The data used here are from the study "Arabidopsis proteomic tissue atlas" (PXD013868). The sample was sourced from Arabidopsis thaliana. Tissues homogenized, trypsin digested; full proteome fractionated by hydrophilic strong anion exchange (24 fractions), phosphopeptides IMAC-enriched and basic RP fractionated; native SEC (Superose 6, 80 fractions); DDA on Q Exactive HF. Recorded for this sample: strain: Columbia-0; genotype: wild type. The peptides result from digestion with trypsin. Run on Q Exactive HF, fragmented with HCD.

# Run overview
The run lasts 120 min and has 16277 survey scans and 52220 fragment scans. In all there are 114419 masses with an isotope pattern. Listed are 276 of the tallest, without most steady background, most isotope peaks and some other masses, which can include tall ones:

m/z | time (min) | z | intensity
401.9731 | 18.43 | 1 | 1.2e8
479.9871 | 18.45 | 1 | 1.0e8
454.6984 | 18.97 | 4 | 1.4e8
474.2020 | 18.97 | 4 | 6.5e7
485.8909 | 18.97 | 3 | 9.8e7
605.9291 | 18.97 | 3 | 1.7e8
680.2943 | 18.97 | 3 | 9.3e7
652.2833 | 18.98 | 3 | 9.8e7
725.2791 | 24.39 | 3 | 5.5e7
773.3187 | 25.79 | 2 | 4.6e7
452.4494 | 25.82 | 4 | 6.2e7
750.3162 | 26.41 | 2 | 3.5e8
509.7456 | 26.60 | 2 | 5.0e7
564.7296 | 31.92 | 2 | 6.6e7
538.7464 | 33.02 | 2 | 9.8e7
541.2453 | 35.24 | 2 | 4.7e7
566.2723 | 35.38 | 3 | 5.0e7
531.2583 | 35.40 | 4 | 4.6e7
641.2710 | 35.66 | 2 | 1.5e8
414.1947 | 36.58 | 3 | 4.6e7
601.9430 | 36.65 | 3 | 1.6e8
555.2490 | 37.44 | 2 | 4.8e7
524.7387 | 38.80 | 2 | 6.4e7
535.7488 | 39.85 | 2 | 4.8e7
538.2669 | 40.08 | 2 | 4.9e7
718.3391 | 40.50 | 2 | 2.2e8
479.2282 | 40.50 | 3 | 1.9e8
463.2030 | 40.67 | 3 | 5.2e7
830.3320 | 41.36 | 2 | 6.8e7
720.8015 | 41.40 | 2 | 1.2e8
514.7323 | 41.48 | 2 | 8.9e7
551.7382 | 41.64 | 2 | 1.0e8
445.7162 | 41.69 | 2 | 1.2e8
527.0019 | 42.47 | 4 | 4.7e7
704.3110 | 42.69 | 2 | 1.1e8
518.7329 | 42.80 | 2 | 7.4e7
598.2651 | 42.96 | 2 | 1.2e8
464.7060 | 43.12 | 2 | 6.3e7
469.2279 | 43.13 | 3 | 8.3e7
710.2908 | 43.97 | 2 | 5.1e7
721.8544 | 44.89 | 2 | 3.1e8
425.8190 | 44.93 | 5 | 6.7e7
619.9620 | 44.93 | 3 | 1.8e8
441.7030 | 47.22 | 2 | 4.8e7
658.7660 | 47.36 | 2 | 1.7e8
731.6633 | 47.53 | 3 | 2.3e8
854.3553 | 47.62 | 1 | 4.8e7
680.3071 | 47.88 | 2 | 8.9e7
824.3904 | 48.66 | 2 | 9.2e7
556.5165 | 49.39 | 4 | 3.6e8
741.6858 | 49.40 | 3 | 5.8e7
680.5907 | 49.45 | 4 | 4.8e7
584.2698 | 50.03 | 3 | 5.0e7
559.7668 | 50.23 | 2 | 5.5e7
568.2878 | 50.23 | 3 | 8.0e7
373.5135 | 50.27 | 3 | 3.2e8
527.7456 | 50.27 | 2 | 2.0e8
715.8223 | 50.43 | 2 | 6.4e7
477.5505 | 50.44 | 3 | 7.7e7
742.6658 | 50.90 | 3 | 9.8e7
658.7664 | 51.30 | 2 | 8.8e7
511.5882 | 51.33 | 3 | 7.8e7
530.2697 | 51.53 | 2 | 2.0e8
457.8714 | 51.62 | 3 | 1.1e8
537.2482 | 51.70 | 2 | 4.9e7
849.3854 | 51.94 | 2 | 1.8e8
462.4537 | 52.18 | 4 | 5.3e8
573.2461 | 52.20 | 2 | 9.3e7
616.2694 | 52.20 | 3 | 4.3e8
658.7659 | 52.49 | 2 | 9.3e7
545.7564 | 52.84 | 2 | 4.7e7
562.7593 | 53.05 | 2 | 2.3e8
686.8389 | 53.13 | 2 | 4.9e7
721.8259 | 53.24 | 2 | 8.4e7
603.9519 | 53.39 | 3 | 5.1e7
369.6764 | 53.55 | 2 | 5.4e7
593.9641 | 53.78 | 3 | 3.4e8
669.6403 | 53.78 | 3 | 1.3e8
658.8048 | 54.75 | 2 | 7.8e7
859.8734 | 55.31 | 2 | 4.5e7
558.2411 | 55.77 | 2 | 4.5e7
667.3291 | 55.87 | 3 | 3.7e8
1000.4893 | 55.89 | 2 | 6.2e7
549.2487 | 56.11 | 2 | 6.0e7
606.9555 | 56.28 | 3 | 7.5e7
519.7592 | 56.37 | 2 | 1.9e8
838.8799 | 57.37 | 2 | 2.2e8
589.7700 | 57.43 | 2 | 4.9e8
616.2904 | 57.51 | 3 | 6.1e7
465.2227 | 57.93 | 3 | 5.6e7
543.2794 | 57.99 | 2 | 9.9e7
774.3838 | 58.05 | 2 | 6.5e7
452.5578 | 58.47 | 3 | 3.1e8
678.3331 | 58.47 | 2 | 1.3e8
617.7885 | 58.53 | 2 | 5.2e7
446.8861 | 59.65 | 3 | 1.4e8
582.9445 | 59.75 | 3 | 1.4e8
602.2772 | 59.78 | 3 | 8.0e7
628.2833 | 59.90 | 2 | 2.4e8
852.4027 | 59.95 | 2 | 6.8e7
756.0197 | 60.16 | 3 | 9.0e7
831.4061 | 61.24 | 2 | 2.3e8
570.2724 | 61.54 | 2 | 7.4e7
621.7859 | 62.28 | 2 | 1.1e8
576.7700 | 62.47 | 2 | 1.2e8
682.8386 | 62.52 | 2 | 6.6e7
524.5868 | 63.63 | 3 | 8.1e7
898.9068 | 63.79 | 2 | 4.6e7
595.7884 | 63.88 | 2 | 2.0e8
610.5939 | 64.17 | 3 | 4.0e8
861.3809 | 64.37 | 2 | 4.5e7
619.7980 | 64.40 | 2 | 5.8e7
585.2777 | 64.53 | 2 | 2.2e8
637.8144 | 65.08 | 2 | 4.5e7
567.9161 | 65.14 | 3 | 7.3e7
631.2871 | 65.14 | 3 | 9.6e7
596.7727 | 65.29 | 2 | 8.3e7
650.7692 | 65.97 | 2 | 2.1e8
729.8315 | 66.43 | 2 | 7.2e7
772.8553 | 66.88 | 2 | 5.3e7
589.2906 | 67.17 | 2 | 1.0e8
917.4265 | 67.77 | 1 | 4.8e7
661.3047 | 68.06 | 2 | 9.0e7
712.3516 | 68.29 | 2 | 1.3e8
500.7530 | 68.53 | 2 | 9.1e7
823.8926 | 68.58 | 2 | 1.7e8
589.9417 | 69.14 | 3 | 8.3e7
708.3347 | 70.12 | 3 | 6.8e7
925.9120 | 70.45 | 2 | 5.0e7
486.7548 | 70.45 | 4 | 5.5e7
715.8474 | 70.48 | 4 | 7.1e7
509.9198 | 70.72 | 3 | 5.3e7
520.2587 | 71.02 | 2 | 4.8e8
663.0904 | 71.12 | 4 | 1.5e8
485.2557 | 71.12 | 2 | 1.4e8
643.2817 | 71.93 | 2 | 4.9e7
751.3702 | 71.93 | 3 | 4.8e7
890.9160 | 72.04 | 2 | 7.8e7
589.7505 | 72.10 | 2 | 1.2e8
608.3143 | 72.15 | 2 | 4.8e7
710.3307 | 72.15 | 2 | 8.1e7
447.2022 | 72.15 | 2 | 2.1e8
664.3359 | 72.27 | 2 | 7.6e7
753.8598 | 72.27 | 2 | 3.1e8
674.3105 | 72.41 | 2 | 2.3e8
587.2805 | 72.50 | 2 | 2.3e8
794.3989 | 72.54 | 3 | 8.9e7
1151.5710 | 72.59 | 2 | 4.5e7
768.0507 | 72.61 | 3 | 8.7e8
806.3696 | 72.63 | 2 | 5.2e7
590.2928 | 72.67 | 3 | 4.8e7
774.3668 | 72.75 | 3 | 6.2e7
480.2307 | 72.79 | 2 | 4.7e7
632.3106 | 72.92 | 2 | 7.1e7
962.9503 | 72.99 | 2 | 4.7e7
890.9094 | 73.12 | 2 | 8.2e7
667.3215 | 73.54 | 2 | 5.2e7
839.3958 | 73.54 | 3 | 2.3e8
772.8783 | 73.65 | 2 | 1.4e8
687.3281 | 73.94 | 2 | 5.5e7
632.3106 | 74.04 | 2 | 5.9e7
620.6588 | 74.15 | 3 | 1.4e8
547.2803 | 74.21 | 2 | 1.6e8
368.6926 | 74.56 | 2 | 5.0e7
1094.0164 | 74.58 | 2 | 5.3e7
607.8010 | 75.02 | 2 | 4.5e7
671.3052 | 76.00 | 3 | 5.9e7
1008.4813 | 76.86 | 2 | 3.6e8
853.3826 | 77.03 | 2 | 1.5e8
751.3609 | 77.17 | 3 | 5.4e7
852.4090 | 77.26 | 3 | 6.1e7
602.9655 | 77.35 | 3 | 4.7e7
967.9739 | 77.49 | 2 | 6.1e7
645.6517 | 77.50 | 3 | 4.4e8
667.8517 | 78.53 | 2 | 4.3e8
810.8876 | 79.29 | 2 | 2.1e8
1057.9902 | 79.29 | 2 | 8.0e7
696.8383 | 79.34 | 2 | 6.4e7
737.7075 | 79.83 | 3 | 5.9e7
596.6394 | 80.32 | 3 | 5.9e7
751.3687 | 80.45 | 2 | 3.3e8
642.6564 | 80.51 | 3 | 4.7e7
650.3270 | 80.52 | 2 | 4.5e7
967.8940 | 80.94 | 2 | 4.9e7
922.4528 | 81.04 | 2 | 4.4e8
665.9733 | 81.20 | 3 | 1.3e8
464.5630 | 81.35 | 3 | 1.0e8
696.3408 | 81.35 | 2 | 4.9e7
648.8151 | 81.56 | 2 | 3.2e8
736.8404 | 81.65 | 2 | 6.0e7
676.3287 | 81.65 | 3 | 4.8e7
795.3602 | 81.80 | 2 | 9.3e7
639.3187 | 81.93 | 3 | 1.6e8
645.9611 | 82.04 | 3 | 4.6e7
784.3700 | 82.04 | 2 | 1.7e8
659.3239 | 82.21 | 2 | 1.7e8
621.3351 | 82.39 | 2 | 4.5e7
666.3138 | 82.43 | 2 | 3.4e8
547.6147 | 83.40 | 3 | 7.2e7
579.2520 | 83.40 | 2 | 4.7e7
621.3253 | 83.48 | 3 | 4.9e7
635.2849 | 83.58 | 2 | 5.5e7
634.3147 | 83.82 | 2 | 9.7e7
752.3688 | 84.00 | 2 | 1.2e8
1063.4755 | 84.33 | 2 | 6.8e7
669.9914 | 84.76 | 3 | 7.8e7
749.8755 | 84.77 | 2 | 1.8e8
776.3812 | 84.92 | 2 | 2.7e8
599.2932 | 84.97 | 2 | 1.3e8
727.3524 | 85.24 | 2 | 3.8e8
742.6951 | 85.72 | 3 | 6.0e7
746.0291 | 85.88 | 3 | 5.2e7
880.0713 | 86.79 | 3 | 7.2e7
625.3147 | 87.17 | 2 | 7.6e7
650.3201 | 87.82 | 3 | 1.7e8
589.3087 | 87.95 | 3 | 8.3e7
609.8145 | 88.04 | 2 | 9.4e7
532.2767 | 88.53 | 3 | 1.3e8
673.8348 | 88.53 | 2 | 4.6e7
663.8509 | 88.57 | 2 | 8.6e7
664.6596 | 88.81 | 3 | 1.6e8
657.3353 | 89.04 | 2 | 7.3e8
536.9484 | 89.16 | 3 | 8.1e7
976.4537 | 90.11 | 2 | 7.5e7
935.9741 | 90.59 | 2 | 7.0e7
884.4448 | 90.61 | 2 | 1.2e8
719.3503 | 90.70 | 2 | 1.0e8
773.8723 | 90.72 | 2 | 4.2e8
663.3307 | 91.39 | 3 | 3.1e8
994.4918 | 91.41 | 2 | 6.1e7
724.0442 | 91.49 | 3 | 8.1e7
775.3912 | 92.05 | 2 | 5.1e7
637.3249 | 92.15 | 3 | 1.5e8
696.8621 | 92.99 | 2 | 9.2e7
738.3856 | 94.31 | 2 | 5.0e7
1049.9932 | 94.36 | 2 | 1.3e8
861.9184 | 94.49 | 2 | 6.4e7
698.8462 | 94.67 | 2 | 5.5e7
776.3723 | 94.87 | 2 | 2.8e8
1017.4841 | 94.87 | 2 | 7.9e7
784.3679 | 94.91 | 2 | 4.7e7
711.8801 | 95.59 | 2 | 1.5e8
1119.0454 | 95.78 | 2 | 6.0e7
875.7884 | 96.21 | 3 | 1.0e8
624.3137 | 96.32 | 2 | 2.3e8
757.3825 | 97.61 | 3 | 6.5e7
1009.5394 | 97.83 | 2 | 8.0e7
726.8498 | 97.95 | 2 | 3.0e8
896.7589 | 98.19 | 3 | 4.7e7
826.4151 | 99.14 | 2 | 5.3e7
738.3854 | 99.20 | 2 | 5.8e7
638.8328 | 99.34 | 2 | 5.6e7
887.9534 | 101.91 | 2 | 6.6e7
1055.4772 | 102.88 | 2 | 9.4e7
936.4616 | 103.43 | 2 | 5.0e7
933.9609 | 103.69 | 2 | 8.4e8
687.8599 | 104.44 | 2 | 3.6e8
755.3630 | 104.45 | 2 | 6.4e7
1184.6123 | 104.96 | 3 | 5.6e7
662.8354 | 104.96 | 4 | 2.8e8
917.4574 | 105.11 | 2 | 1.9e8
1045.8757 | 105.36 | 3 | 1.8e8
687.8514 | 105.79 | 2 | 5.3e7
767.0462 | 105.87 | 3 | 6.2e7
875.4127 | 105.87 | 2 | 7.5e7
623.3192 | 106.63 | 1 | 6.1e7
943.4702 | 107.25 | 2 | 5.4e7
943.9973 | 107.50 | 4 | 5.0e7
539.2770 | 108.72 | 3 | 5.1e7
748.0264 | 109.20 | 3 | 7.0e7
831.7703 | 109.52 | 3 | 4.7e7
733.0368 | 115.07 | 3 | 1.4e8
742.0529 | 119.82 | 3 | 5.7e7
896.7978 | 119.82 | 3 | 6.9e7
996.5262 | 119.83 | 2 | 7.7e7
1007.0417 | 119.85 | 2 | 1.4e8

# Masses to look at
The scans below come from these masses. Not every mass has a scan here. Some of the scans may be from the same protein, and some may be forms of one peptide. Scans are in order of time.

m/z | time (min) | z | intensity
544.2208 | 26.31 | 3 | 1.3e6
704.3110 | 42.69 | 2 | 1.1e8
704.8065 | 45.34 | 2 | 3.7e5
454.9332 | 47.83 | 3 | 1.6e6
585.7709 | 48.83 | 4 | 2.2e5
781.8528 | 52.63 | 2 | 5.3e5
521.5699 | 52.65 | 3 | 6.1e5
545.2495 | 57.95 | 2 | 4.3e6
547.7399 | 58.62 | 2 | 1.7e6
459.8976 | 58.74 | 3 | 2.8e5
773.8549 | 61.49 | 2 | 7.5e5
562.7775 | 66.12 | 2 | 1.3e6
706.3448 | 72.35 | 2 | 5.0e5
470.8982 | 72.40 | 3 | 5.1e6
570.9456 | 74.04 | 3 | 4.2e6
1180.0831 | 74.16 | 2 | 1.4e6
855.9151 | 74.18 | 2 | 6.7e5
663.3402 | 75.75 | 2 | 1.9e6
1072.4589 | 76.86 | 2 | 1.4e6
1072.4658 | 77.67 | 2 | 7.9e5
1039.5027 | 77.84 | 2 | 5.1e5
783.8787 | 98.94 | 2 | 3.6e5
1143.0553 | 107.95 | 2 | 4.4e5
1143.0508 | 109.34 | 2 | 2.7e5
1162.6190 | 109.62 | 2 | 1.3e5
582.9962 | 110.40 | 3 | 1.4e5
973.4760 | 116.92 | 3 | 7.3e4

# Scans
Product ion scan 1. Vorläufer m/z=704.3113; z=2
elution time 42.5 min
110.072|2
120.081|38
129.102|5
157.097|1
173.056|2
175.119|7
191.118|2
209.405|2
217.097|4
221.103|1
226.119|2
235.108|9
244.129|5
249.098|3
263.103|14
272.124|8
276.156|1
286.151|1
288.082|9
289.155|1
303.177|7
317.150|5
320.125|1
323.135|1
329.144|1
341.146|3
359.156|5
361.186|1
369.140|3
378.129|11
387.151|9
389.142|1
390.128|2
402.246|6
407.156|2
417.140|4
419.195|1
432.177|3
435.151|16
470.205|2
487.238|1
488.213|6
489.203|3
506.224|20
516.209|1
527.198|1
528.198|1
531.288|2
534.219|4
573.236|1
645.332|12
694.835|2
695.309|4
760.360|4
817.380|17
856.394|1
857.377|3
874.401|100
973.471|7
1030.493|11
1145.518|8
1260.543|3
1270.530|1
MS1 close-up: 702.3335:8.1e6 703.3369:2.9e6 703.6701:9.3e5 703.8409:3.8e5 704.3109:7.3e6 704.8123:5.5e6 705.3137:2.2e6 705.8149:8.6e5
Putative peptide: FDDGVGGDNEVQR (0.99)
Peak annotations: 874.401 y8, 120.081 F immonium, 506.224 a5, 817.380 y7, 435.151 b4, 263.103 b2, 645.332 y5, 378.129 b3, 1030.493 y10, 235.108 a2, 387.151 internal DDGV, 288.082 internal DDG, 272.124 internal DGV, 1145.518 y11, 973.471 y9, 303.177 y2, 175.119 y1, 402.246 y3, 129.102 internal GV-CO, 760.360 y6, 417.140 b4-H2O, 534.219 b5, 695.309 prec-H2O^2+, 1260.543 y12, 857.377 y8-NH3, 531.288 y4, 173.056 internal DG, 407.156 a4, 573.236 b6-H2O, 856.394 y8-H2O, 516.209 b5-H2O, 286.151 y2-NH3, 157.097 internal GV, 487.238 y9^2+, 329.144 internal DGVG

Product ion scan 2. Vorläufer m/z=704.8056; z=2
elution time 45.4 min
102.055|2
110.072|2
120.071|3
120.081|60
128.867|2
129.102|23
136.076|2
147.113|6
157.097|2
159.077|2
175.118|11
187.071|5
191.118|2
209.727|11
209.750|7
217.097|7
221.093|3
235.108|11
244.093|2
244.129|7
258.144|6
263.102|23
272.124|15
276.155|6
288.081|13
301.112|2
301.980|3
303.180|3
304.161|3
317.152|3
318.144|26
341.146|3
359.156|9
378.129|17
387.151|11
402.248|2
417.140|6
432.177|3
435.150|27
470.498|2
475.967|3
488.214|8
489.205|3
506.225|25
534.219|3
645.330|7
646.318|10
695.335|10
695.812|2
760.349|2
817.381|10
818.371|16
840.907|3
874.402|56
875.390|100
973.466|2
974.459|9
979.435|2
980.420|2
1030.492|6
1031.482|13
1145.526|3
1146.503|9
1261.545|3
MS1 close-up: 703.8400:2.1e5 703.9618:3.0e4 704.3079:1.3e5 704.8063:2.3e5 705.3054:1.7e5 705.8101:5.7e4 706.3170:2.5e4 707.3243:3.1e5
Compared with scan 1, this peptide measures about 0.99 Da heavier. Recurring here: that scan's b2, b3, b4, b5, y1, y2 and y3. Shifted by that mass: scan 1's y5 to 646.318, y7 to 818.371, y8 to 875.390, y9 to 974.459, y10 to 1031.482.
Putative peptide: FDDGVGGDN(deam)EVQR (0.85)
Peak annotations: 875.390 y8, 120.081 F immonium, 435.150 b4, 506.225 a5, 129.102 internal GV-CO, 263.102 b2, 378.129 b3, 818.371 y7, 272.124 internal DGV, 1031.482 y10, 288.081 internal DDG, 387.151 internal DDGV, 175.118 y1, 235.108 a2, 646.318 y5, 1146.503 y11, 974.459 y9, 417.140 b4-H2O, 1261.545 y12, 534.219 b5, 303.180 y2, 102.055 E immonium, 402.248 y3, 157.097 internal GV

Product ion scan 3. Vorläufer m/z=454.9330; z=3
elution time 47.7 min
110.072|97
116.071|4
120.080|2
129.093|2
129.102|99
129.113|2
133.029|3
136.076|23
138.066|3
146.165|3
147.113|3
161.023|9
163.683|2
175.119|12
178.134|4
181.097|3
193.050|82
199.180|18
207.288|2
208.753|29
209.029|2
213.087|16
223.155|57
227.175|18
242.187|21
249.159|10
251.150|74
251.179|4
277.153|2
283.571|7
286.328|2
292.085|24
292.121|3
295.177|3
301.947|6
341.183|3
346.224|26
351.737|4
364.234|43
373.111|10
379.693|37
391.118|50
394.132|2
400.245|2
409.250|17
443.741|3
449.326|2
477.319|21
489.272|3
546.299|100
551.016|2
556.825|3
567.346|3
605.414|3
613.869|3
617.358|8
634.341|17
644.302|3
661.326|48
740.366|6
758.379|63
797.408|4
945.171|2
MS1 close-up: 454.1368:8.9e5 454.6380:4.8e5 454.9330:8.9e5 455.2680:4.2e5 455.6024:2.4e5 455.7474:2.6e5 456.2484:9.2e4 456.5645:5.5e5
Putative peptide: HLILKPN(deam)GSNLR (0.99)
Peak annotations: 546.299 y5, 110.072 H immonium, 251.150 b2, 758.379 y7, 223.155 a2, 661.326 y6, 364.234 b3, 379.693 y7^2+, 346.224 b3-H2O, 477.319 b4, 242.187 internal LK, 227.175 internal LI, 199.180 internal LI-CO, 409.250 b7^2+, 213.087 internal PN(deam), 175.119 y1, 740.366 y7-H2O, 351.737 b6^2+, 443.741 y8^2+, 605.414 b5, 644.302 y6-NH3, 341.183 internal KPN(deam), 556.825 y10^2+, 129.113 R immonium, 449.326 a4, 400.245 b7-H2O^2+

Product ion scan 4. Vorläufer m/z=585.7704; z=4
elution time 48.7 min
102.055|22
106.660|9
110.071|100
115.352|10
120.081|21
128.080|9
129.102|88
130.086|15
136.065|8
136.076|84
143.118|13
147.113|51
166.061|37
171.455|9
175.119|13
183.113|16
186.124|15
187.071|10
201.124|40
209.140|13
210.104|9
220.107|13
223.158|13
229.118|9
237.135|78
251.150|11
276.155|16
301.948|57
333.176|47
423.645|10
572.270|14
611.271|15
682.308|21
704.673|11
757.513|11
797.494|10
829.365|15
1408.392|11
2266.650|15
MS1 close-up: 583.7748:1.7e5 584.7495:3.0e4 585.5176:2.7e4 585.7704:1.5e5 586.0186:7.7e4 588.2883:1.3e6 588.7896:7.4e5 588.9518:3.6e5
Putative peptide: VHQTYHSDLDGKEFAYDGEK at M+1 (0.90)
Peak annotations: 110.071 H immonium, 129.102 y1-H2O, 136.076 Y immonium, 237.135 b2, 147.113 y1, 333.176 y3, 201.124 internal DL-CO, 102.055 E immonium, 120.081 F immonium, 682.308 y6, 276.155 y2, 130.086 y1-NH3, 829.365 y7, 186.124 internal GK, 611.271 y5, 572.270 y10^2+, 209.140 a2, 187.071 internal GE, 229.118 internal DL

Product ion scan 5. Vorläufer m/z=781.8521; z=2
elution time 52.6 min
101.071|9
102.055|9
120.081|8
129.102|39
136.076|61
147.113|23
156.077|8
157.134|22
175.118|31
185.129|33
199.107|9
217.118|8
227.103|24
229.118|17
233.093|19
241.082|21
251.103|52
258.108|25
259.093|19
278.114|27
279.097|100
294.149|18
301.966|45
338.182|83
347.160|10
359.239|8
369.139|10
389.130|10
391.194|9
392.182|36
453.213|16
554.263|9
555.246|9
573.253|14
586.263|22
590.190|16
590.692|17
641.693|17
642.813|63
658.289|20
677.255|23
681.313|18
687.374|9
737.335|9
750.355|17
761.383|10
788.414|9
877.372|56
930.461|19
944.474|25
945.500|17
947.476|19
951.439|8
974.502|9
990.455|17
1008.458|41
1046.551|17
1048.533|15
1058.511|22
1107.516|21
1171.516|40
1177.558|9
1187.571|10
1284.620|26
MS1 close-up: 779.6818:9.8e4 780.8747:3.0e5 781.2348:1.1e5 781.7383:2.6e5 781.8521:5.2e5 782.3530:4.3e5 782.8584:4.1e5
Putative peptide: N(deam)YIYGGHVSNYM(ox)K (0.95)
Peak annotations: 279.097 b2, 642.813 y11^2+, 136.076 Y immonium, 251.103 a2, 1008.458 y9, 1171.516 y10, 129.102 y1-H2O, 392.182 b3, 278.114 internal NY, 1284.620 y11, 147.113 y1, 586.263 y10^2+, 658.289 y5, 294.149 y2, 990.455 y9-H2O, 453.213 b8^2+, 555.246 b4, 554.263 y10-CH4SO^2+, 951.439 y8

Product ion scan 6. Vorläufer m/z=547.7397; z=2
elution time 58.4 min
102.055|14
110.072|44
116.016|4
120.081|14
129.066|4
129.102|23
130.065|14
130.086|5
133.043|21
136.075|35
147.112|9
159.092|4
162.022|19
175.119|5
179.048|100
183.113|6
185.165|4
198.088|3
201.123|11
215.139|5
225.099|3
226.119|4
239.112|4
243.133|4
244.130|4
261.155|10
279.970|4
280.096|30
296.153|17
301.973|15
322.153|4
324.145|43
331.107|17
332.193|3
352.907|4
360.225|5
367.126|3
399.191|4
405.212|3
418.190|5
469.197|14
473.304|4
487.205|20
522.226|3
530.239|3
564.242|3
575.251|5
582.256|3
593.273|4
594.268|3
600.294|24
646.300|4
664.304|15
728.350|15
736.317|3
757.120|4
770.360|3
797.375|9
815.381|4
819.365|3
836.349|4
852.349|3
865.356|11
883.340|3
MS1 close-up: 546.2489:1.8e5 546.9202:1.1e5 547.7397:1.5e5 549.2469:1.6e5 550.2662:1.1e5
Putative peptide: HWYIQSTC(cam) (0.99)
Peak annotations: 179.048 y1, 110.072 H immonium, 324.145 b2, 136.075 Y immonium, 280.096 y2, 600.294 b4, 133.043 C(cam) immonium, 487.205 b3, 296.153 a2, 728.350 b5, 469.197 b3-H2O, 797.375 b6-H2O, 815.381 b6, 159.092 W immonium, 399.191 b6-H2O^2+, 405.212 internal YIQ, 367.126 y3

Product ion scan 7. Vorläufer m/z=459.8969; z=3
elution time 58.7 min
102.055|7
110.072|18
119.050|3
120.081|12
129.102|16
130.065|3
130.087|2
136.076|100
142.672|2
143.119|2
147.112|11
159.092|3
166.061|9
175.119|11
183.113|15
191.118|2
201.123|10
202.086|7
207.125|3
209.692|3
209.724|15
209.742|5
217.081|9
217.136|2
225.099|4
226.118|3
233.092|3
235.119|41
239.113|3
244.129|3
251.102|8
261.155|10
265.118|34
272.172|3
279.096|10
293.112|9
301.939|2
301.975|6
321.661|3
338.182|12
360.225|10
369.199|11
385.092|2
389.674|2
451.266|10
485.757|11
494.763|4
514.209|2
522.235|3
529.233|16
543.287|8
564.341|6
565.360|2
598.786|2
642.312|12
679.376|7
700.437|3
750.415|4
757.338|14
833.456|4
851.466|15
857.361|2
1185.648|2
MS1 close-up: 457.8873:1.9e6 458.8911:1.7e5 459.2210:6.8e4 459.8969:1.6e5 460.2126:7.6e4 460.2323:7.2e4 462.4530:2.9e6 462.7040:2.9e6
Putative peptide: YEPHTADLLYR (0.99)
Peak annotations: 136.076 Y immonium, 235.119 internal PH, 265.118 a2, 110.072 H immonium, 851.466 y7, 338.182 y2, 485.757 y8-H2O^2+, 175.119 y1, 451.266 y3, 293.112 b2, 543.287 y9^2+, 679.376 y5, 102.055 E immonium, 833.456 y7-H2O, 494.763 y8^2+, 750.415 y6, 239.113 internal HT, 207.125 internal PH-CO

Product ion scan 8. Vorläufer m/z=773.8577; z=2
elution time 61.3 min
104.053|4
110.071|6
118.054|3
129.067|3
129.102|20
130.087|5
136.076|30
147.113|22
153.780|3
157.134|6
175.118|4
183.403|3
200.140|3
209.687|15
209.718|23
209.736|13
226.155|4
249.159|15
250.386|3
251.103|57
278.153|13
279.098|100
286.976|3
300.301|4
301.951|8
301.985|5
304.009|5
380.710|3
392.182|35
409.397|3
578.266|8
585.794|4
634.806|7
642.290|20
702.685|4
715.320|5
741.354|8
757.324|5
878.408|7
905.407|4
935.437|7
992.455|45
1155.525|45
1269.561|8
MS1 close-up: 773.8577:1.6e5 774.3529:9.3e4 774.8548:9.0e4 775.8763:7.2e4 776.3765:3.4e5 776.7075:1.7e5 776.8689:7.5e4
Compared with scan 5, the neutral mass is about 15.99 Da lighter. Recurring here: that scan's b2, b3 and y1. Moved by the same mass, divided by the ion's charge: scan 5's y2 to 278.153, y5 to 642.290, y8 to 935.437, y10 to 1155.525, y10^2+ to 578.266.
Putative peptide: N(deam)YIYGGHVSNYMK (0.98)
Peak annotations: 279.098 b2, 251.103 a2, 992.455 b9, 1155.525 y10, 392.182 b3, 136.076 Y immonium, 147.113 y1, 642.290 y5, 129.102 y1-H2O, 278.153 y2, 578.266 y10^2+, 1269.561 b11, 741.354 y6, 878.408 y7, 634.806 y11^2+, 935.437 y8, 110.071 H immonium, 130.087 y1-NH3, 905.407 b8, 104.053 M immonium

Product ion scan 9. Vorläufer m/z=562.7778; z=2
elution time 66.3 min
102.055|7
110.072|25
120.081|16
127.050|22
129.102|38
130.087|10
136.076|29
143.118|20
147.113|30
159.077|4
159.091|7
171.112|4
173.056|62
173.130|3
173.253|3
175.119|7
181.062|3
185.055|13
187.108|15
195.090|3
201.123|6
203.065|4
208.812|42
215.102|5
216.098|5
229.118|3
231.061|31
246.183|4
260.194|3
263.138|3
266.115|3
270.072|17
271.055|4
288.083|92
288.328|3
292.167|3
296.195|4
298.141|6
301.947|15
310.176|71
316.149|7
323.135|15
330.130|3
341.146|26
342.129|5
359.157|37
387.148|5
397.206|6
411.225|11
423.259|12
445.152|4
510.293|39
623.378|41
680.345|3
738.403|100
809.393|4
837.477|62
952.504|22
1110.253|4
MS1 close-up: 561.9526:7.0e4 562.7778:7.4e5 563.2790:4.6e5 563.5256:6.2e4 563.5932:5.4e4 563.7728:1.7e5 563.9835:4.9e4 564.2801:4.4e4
Putative peptide: GN(deam)DVDLSIYK (0.95)
Peak annotations: 738.403 y6, 288.083 b3, 310.176 y2, 837.477 y7, 173.056 b2, 623.378 y5, 510.293 y4, 129.102 y1-H2O, 359.157 a4, 231.061 internal N(deam)D, 147.113 y1, 136.076 Y immonium, 952.504 y8, 270.072 b3-H2O, 187.108 internal DV-CO, 423.259 y3, 130.087 y1-NH3, 316.149 internal DLS, 298.141 internal DLS-H2O, 201.123 internal LS, 387.148 b4, 215.102 internal DV, 203.065 internal N(deam)D-CO, 271.055 b3-NH3, 330.130 internal N(deam)DV, 229.118 internal DL, 292.167 y2-H2O, 173.130 internal LS-CO

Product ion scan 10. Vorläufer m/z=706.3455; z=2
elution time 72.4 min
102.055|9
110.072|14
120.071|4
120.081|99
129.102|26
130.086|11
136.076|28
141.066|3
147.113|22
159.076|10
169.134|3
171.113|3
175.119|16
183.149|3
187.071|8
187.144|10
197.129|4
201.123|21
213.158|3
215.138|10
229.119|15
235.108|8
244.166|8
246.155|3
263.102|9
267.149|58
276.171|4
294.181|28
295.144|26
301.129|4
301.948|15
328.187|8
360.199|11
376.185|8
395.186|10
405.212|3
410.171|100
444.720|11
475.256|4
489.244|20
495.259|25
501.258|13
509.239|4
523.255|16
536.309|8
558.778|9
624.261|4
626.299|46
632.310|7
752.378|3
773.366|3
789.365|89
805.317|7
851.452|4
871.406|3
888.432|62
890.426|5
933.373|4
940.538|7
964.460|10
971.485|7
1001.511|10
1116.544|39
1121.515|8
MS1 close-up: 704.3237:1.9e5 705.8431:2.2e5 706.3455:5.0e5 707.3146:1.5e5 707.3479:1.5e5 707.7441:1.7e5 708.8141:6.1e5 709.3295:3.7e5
Putative peptide: FFDIVYHENAR at M+1 (0.99)
Peak annotations: 410.171 b3, 120.081 F immonium, 789.365 y6, 888.432 y7, 267.149 a2, 626.299 y5, 1116.544 y9, 136.076 Y immonium, 295.144 b2, 495.259 a4, 201.123 internal DI-CO, 489.244 y4, 523.255 b4, 175.119 y1, 229.119 internal DI, 110.072 H immonium, 501.258 y8^2+, 360.199 y3, 444.720 y7^2+, 395.186 y6^2+, 1001.511 y8, 558.778 y9^2+, 102.055 E immonium, 263.102 internal FD, 376.185 internal FDI, 235.108 internal FD-CO, 328.187 internal DIV, 632.310 y10^2+, 301.129 internal YH, 475.256 internal FDIV, 871.406 y7-NH3, 246.155 y2, 213.158 internal IV

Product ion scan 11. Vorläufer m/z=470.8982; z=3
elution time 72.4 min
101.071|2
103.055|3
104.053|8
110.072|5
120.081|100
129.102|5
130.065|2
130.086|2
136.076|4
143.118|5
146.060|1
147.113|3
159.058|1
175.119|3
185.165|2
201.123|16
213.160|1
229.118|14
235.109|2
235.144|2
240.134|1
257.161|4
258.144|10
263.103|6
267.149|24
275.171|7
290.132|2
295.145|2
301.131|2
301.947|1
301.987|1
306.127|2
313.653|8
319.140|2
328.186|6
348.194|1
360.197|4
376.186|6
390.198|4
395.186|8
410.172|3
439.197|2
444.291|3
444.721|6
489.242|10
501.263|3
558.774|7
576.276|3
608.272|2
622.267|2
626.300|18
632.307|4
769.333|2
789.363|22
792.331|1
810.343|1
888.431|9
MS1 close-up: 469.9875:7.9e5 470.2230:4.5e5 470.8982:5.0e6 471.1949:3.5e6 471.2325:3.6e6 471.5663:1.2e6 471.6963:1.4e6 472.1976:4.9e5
Putative peptide: FFDIVYHENAR (0.99)
Peak annotations: 120.081 F immonium, 267.149 a2, 789.363 y6, 626.300 y5, 201.123 internal DI-CO, 229.118 internal DI, 489.242 y4, 888.431 y7, 395.186 y6^2+, 313.653 y5^2+, 558.774 y9^2+, 328.186 internal DIV, 444.721 y7^2+, 376.186 internal FDI, 263.103 internal FD, 110.072 H immonium, 360.197 y3, 136.076 Y immonium, 632.307 y10^2+, 501.263 y8^2+, 175.119 y1, 410.172 b3, 185.165 internal IV-CO, 301.131 internal YH, 295.145 b2, 235.109 internal FD-CO, 213.160 internal IV

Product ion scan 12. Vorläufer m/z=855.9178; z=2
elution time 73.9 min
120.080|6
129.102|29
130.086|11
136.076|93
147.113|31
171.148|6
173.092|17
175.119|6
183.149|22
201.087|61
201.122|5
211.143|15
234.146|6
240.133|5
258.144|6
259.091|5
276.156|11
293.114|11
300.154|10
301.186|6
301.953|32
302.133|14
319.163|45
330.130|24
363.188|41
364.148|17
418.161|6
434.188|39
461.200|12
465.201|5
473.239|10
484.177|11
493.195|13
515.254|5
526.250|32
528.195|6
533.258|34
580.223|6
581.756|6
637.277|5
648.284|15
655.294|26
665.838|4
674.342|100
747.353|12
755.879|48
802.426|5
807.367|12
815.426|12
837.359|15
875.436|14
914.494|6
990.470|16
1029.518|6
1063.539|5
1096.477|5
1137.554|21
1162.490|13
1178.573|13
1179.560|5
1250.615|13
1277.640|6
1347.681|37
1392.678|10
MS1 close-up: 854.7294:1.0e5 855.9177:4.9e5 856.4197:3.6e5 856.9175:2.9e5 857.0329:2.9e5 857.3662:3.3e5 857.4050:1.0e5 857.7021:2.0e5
Putative peptide: AEYPIFDKVDVN(deam)GDK (0.99)
Peak annotations: 674.342 y12^2+, 136.076 Y immonium, 201.087 b2, 755.879 y13^2+, 319.163 y3, 434.188 y4, 1347.681 y12, 533.258 y5, 147.113 y1, 129.102 y1-H2O, 330.130 internal DVN(deam), 183.149 internal PI-CO, 1137.554 y10, 364.148 b3, 173.092 a2, 990.470 y9, 648.284 y6, 211.143 internal PI, 302.133 y3-NH3, 875.436 y8, 1178.573 b10, 1250.615 y11, 461.200 b4, 747.353 y7, 293.114 internal EY, 130.086 y1-NH3, 1392.678 b12, 473.239 internal PIFD, 1277.640 b11, 120.080 F immonium, 1063.539 b9, 515.254 y5-H2O, 665.838 y12-NH3^2+

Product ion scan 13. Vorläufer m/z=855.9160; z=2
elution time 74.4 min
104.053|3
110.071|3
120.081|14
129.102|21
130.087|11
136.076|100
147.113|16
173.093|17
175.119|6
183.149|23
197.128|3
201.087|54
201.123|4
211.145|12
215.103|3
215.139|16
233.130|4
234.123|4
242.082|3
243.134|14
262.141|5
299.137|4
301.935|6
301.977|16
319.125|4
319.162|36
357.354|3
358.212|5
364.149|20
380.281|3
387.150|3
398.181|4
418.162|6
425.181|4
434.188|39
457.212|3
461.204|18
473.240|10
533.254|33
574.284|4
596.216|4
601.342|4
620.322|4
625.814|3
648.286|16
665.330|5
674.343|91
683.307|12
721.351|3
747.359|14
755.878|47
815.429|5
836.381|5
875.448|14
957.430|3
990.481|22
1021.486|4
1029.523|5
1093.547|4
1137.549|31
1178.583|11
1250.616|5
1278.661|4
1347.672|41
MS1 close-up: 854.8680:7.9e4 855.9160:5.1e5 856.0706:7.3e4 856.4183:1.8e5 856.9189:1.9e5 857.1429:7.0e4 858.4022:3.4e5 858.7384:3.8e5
Same precursor as scan 12. Shared peaks include that scan's y7, y8, y9, y10, y11, y12, y12^2+ and y13^2+.
Putative peptide: AEYPIFDKVDVN(deam)GDK (0.99)
Peak annotations: 136.076 Y immonium, 674.343 y12^2+, 201.087 b2, 755.878 y13^2+, 1347.672 y12, 434.188 y4, 319.162 y3, 533.254 y5, 1137.549 y10, 183.149 internal PI-CO, 990.481 y9, 129.102 y1-H2O, 364.149 b3, 461.204 b4, 173.093 a2, 648.286 y6, 147.113 y1, 747.359 y7, 875.448 y8, 120.081 F immonium, 211.145 internal PI, 1178.583 b10, 130.087 y1-NH3, 473.240 internal PIFD, 358.212 internal PIF, 262.141 y2, 665.330 y12-H2O^2+, 1250.616 y11, 836.381 b7, 574.284 b5, 625.814 y11^2+, 721.351 b6, 215.103 internal VD, 387.150 internal DVN(deam)G

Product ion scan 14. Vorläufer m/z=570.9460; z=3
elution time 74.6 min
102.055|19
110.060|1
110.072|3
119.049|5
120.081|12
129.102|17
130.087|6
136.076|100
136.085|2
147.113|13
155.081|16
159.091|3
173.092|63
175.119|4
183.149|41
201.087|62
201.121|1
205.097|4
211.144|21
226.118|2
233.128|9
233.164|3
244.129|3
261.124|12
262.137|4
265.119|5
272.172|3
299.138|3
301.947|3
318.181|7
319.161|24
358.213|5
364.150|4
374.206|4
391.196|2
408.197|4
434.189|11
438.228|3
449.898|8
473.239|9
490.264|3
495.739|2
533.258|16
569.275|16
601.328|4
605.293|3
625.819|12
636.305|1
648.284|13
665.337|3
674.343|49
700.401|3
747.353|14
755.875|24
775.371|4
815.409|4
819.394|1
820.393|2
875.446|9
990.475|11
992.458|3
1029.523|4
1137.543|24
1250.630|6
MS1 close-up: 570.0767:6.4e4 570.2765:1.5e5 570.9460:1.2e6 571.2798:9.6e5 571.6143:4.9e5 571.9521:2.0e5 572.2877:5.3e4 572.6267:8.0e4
The same neutral mass as scan 13, in a different charge state and at about the same time. Shared peaks include scan 13's y7, y8, y9, y10, y11, y11^2+, y12^2+ and y13^2+.
Putative peptide: AEYPIFDKVDVN(deam)GDK (0.99)
Peak annotations: 136.076 Y immonium, 173.092 a2, 201.087 b2, 674.343 y12^2+, 183.149 internal PI-CO, 1137.543 y10, 319.161 y3, 755.875 y13^2+, 211.144 internal PI, 102.055 E immonium, 129.102 y1-H2O, 569.275 y10^2+, 533.258 y5, 747.353 y7, 648.284 y6, 147.113 y1, 625.819 y11^2+, 120.081 F immonium, 261.124 internal YP, 990.475 y9, 434.189 y4, 233.128 internal YP-CO, 875.446 y8, 473.239 internal PIFD, 449.898 y12^3+, 1250.630 y11, 130.087 y1-NH3, 358.213 internal PIF, 364.150 b3, 374.206 internal YPI, 262.137 y2, 665.337 y12-H2O^2+, 438.228 y8^2+, 244.129 y2-H2O, 700.401 internal PIFDKV, 490.264 internal FDKV, 820.393 y14^2+, 495.739 y9^2+, 391.196 internal FDK

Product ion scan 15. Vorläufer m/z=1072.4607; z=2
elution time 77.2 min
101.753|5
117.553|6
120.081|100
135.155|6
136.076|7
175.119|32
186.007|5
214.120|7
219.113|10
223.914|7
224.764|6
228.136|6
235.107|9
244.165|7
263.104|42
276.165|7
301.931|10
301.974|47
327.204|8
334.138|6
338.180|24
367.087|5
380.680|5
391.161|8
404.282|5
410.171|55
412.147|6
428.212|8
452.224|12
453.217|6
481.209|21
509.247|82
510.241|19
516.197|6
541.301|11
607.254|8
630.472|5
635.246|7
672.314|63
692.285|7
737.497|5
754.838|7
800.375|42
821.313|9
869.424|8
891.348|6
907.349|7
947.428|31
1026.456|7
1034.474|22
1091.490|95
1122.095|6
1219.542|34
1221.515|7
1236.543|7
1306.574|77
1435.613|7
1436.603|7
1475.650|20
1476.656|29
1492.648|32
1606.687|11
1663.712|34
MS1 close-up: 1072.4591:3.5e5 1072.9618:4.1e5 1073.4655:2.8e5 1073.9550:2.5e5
Putative peptide: FDFAGNGESQGSFQYGNYR (0.99)
Peak annotations: 120.081 F immonium, 1091.490 y9, 509.247 y4, 1306.574 y11, 672.314 y5, 410.171 b3, 800.375 y6, 263.104 b2, 1663.712 y15, 1219.542 y10, 175.119 y1, 1492.648 y13, 947.428 y7, 338.180 y2, 1034.474 y8, 481.209 b4, 452.224 y3, 1606.687 y14, 219.113 internal FA, 821.313 b8-NH3, 235.107 a2, 391.161 internal DFAG, 907.349 b9-H2O, 1435.613 y12, 635.246 b6-NH3, 136.076 Y immonium, 334.138 internal DFA

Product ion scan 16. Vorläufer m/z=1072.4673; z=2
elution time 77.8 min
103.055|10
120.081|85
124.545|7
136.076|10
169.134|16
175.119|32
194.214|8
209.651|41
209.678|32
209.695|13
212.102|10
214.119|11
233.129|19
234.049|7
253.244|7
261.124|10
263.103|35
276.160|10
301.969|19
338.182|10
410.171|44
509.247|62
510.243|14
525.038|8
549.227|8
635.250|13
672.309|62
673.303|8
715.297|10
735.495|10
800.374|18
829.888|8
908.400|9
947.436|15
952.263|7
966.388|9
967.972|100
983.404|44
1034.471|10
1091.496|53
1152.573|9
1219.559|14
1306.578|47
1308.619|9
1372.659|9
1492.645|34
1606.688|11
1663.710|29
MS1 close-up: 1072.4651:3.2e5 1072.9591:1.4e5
Same precursor as scan 15. Shared peaks include that scan's y7, y8, y9, y10, y11, y13, y14 and y15.
Putative peptide: FDFAGNGESQGSFQYGNYR (0.90)
Peak annotations: 120.081 F immonium, 672.309 y5, 509.247 y4, 1091.496 y9, 1306.578 y11, 410.171 b3, 263.103 b2, 1492.645 y13, 175.119 y1, 1663.710 y15, 800.374 y6, 947.436 y7, 1219.559 y10, 635.250 b6-NH3, 1606.688 y14, 338.182 y2, 1034.471 y8, 136.076 Y immonium

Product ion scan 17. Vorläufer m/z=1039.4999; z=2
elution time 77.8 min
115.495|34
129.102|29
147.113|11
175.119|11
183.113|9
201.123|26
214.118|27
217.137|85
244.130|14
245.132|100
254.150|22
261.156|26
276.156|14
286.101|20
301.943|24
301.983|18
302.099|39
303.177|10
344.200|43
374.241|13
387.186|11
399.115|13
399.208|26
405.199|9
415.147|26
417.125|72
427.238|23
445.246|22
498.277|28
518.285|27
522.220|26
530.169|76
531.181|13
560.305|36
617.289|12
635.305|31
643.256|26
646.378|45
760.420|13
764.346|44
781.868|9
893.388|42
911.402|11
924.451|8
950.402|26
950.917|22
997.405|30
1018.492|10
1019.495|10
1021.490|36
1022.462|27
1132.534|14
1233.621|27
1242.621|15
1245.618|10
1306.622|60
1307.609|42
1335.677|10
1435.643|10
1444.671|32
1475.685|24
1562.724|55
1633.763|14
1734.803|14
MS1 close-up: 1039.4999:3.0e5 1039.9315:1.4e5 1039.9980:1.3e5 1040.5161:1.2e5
Putative peptide: MIVTASN(deam)DLNEETVDALNK (0.95)
Peak annotations: 245.132 b2, 217.137 a2, 1562.724 y14, 344.200 b3, 560.305 y5, 129.102 y1-H2O, 498.277 b5-H2O, 261.156 y2, 1475.685 y13, 427.238 b4-H2O, 445.246 b4, 1633.763 y15, 244.130 y2-NH3, 1734.803 y16, 1132.534 y10, 374.241 y3, 760.420 y7, 147.113 y1, 387.186 internal TVDA, 1245.618 y11, 1019.495 y9 iso1, 1018.492 y9, 781.868 y14^2+

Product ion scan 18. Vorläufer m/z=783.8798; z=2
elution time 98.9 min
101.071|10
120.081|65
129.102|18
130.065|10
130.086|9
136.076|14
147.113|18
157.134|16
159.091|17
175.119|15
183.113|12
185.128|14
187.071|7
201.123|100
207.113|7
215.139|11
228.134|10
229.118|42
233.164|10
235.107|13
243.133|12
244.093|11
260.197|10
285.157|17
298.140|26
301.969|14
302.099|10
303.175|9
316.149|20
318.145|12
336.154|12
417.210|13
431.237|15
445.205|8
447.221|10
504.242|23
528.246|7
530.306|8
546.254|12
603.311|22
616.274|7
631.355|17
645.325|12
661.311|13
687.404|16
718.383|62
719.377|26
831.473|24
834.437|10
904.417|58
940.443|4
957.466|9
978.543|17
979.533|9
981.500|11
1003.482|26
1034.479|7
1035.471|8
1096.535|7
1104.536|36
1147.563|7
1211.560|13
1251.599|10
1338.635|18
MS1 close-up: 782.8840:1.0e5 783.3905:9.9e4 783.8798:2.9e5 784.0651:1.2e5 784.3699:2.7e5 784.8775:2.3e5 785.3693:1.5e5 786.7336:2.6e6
Putative peptide: N(deam)ISFTVWDVGGQDK (0.98)
Peak annotations: 201.123 a2, 120.081 F immonium, 904.417 y8, 229.118 b2, 1104.536 y10, 298.140 b3-H2O, 1003.482 y9, 504.242 y5, 603.311 y6, 316.149 b3, 1338.635 y12, 129.102 y1-H2O, 147.113 y1, 159.091 W immonium, 661.311 y12-NH3^2+, 235.107 internal SF, 645.325 b6-H2O, 546.254 b5-H2O, 336.154 internal SFT, 318.145 internal SFT-H2O, 244.093 internal QD, 1251.599 y11, 447.221 y4, 101.071 Q immonium, 130.086 y1-NH3, 445.205 b4-H2O, 207.113 internal SF-CO

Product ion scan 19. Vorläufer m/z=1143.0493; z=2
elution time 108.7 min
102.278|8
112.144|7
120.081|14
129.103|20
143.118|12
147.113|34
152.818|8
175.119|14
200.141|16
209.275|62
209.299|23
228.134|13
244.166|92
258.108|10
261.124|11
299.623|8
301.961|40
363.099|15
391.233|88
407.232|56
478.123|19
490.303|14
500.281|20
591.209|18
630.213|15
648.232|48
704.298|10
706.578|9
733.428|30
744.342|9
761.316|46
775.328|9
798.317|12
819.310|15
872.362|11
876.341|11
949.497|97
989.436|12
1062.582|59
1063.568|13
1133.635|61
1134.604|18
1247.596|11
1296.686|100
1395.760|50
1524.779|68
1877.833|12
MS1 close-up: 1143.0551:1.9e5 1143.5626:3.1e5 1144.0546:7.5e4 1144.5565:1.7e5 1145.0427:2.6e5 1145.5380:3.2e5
Putative peptide: GLDC(cam)SDIEVYAISEGSVVFPK (0.99)
Peak annotations: 1296.686 y12, 949.497 y9, 244.166 y2, 391.233 y3, 1524.779 y14, 1133.635 y11, 1062.582 y10, 1395.760 y13, 648.232 b6, 761.316 b7, 147.113 y1, 733.428 y7, 129.103 y1-H2O, 478.123 internal DC(cam)SD, 363.099 internal DC(cam)S, 630.213 b6-H2O, 490.303 y4, 120.081 F immonium, 143.118 a2, 989.436 b9, 872.362 b8-H2O

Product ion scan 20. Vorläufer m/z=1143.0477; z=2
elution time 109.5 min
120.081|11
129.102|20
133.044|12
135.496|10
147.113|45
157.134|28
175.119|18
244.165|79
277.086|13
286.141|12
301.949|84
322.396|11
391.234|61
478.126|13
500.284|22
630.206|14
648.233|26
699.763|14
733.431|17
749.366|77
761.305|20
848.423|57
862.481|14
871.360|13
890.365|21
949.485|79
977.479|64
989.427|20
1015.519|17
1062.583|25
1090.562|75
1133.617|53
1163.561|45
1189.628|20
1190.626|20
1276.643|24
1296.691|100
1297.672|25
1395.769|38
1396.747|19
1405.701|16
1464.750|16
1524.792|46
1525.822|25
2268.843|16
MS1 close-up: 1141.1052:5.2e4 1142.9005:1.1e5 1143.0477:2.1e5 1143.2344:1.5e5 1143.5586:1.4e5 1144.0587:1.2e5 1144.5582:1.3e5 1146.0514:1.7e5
Same precursor as scan 19. Recurring here: scan 19's y3, y7, y9, y10, y11, y12, y13 and y14.
Putative peptide: GLDC(cam)SDIEVYAISEGSVVFPK (0.90)
Peak annotations: 1296.691 y12, 949.485 y9, 244.165 y2, 391.234 y3, 1133.617 y11, 1524.792 y14, 147.113 y1, 1395.769 y13, 648.233 b6, 1062.583 y10, 890.365 b8, 989.427 b9, 761.305 b7, 129.102 y1-H2O, 733.431 y7, 862.481 y8, 478.126 internal DC(cam)SD, 133.044 C(cam) immonium, 286.141 b3, 120.081 F immonium

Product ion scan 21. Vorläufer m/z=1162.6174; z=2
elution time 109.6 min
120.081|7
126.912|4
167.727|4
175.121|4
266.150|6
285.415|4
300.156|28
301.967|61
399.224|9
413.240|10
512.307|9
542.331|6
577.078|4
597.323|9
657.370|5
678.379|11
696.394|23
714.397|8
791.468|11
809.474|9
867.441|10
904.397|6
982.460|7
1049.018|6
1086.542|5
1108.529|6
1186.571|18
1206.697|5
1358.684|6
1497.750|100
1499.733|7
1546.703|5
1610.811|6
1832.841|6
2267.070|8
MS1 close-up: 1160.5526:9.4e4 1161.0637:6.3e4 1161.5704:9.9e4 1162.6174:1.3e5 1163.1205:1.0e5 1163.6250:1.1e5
Putative peptide: LGEIVTTIPTIGFN(deam)VETVEYK (0.90)
Peak annotations: 1497.750 y13, 300.156 b3, 696.394 b7-H2O, 1186.571 y10, 413.240 b4, 867.441 y7, 512.307 b5, 809.474 b8-H2O, 399.224 internal GEIV, 714.397 b7, 120.081 F immonium, 982.460 y8, 1610.811 y14

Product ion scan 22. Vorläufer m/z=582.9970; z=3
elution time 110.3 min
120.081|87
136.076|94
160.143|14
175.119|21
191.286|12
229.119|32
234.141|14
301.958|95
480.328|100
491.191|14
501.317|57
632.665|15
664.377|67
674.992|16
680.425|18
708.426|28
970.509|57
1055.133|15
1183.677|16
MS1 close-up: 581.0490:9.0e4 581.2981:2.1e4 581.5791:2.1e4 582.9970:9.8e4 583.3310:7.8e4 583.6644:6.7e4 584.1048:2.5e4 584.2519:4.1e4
Putative peptide: RIPIPMFDLYGVGLR (0.90)
Peak annotations: 480.328 b4, 136.076 Y immonium, 120.081 F immonium, 664.377 y6, 501.317 y5, 970.509 b8, 229.119 internal DL, 708.426 b6, 175.119 y1, 680.425 a6

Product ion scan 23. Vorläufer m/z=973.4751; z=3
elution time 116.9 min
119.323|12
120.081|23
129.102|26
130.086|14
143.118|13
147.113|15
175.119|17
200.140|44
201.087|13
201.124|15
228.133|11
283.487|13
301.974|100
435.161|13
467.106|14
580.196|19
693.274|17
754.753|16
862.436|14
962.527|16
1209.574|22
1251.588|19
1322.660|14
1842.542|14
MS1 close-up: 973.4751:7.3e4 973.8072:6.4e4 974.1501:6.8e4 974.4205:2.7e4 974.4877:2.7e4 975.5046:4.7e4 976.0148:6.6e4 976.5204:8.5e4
Putative peptide: no confident match

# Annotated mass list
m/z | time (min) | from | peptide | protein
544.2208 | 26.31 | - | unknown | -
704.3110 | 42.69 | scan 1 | FDDGVGGDNEVQR | RPT1A
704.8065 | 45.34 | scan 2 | FDDGVGGDN(deam)EVQR | RPT1A
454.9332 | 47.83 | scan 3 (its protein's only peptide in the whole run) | HLILKPN(deam)GSNLR | VSP2 (rests on one peptide)
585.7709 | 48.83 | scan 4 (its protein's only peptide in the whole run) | VHQTYHSDLDGKEFAYDGEK at M+1 | AGO4 (rests on one peptide)
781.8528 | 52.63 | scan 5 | N(deam)YIYGGHVSNYM(ox)K | RPL5A (or a close relative)
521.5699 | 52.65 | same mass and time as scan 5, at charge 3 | N(deam)YIYGGHVSNYM(ox)K | RPL5A (or a close relative)
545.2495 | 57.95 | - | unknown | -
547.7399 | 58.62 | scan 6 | HWYIQSTC(cam) | ARF1 (or a close relative)
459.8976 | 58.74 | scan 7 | YEPHTADLLYR | SNL5
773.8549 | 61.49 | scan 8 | N(deam)YIYGGHVSNYMK | RPL5A (or a close relative)
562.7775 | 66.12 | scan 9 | GN(deam)DVDLSIYK | GPX6
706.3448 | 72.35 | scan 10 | FFDIVYHENAR at M+1 | SNL5
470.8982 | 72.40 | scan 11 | FFDIVYHENAR | SNL5
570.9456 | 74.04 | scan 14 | AEYPIFDKVDVN(deam)GDK | GPX6
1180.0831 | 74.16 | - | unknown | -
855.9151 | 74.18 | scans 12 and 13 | AEYPIFDKVDVN(deam)GDK | GPX6
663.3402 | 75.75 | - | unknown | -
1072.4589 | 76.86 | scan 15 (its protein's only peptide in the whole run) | FDFAGNGESQGSFQYGNYR | Putative esterase-like protein (Q9LYI2) (rests on one peptide)
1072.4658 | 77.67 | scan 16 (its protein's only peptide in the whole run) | FDFAGNGESQGSFQYGNYR | Putative esterase-like protein (Q9LYI2) (rests on one peptide)
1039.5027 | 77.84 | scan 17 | MIVTASN(deam)DLNEETVDALNK | NAPRT1
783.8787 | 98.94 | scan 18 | N(deam)ISFTVWDVGGQDK | ARF1 (or a close relative)
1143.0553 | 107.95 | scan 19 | GLDC(cam)SDIEVYAISEGSVVFPK | NAPRT1
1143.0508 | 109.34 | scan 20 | GLDC(cam)SDIEVYAISEGSVVFPK | NAPRT1
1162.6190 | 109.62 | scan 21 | LGEIVTTIPTIGFN(deam)VETVEYK | ARF1 (or a close relative)
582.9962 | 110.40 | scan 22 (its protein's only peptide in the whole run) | RIPIPMFDLYGVGLR | MTN1 (rests on one peptide)
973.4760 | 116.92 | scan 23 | unknown | -

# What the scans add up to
- Scans 6, 18 and 21: 3 peptides of ADP-ribosylation factor 1 (ARF1, P36397). These scans cover residues 39-73 and 152-159 of its 181 residues. Each could also come from a close relative.
- Scans 7, 10 and 11: 2 peptides of Paired amphipathic helix protein Sin3-like 5 (SNL5, Q9XIE1). These scans cover residues 989-999 and 1107-1117 of its 1162 residues.
- Scans 9, 12, 13 and 14: 2 peptides of Probable phospholipid hydroperoxide glutathione peroxidase 6, mitochondrial (GPX6, O48646). These scans cover residues 83-92 and 158-172 of its 232 residues.
- Scans 17, 19 and 20: 2 peptides of Nicotinate phosphoribosyltransferase 1 (NAPRT1, Q8RWM2). These scans cover residues 109-129 and 363-381 of its 559 residues.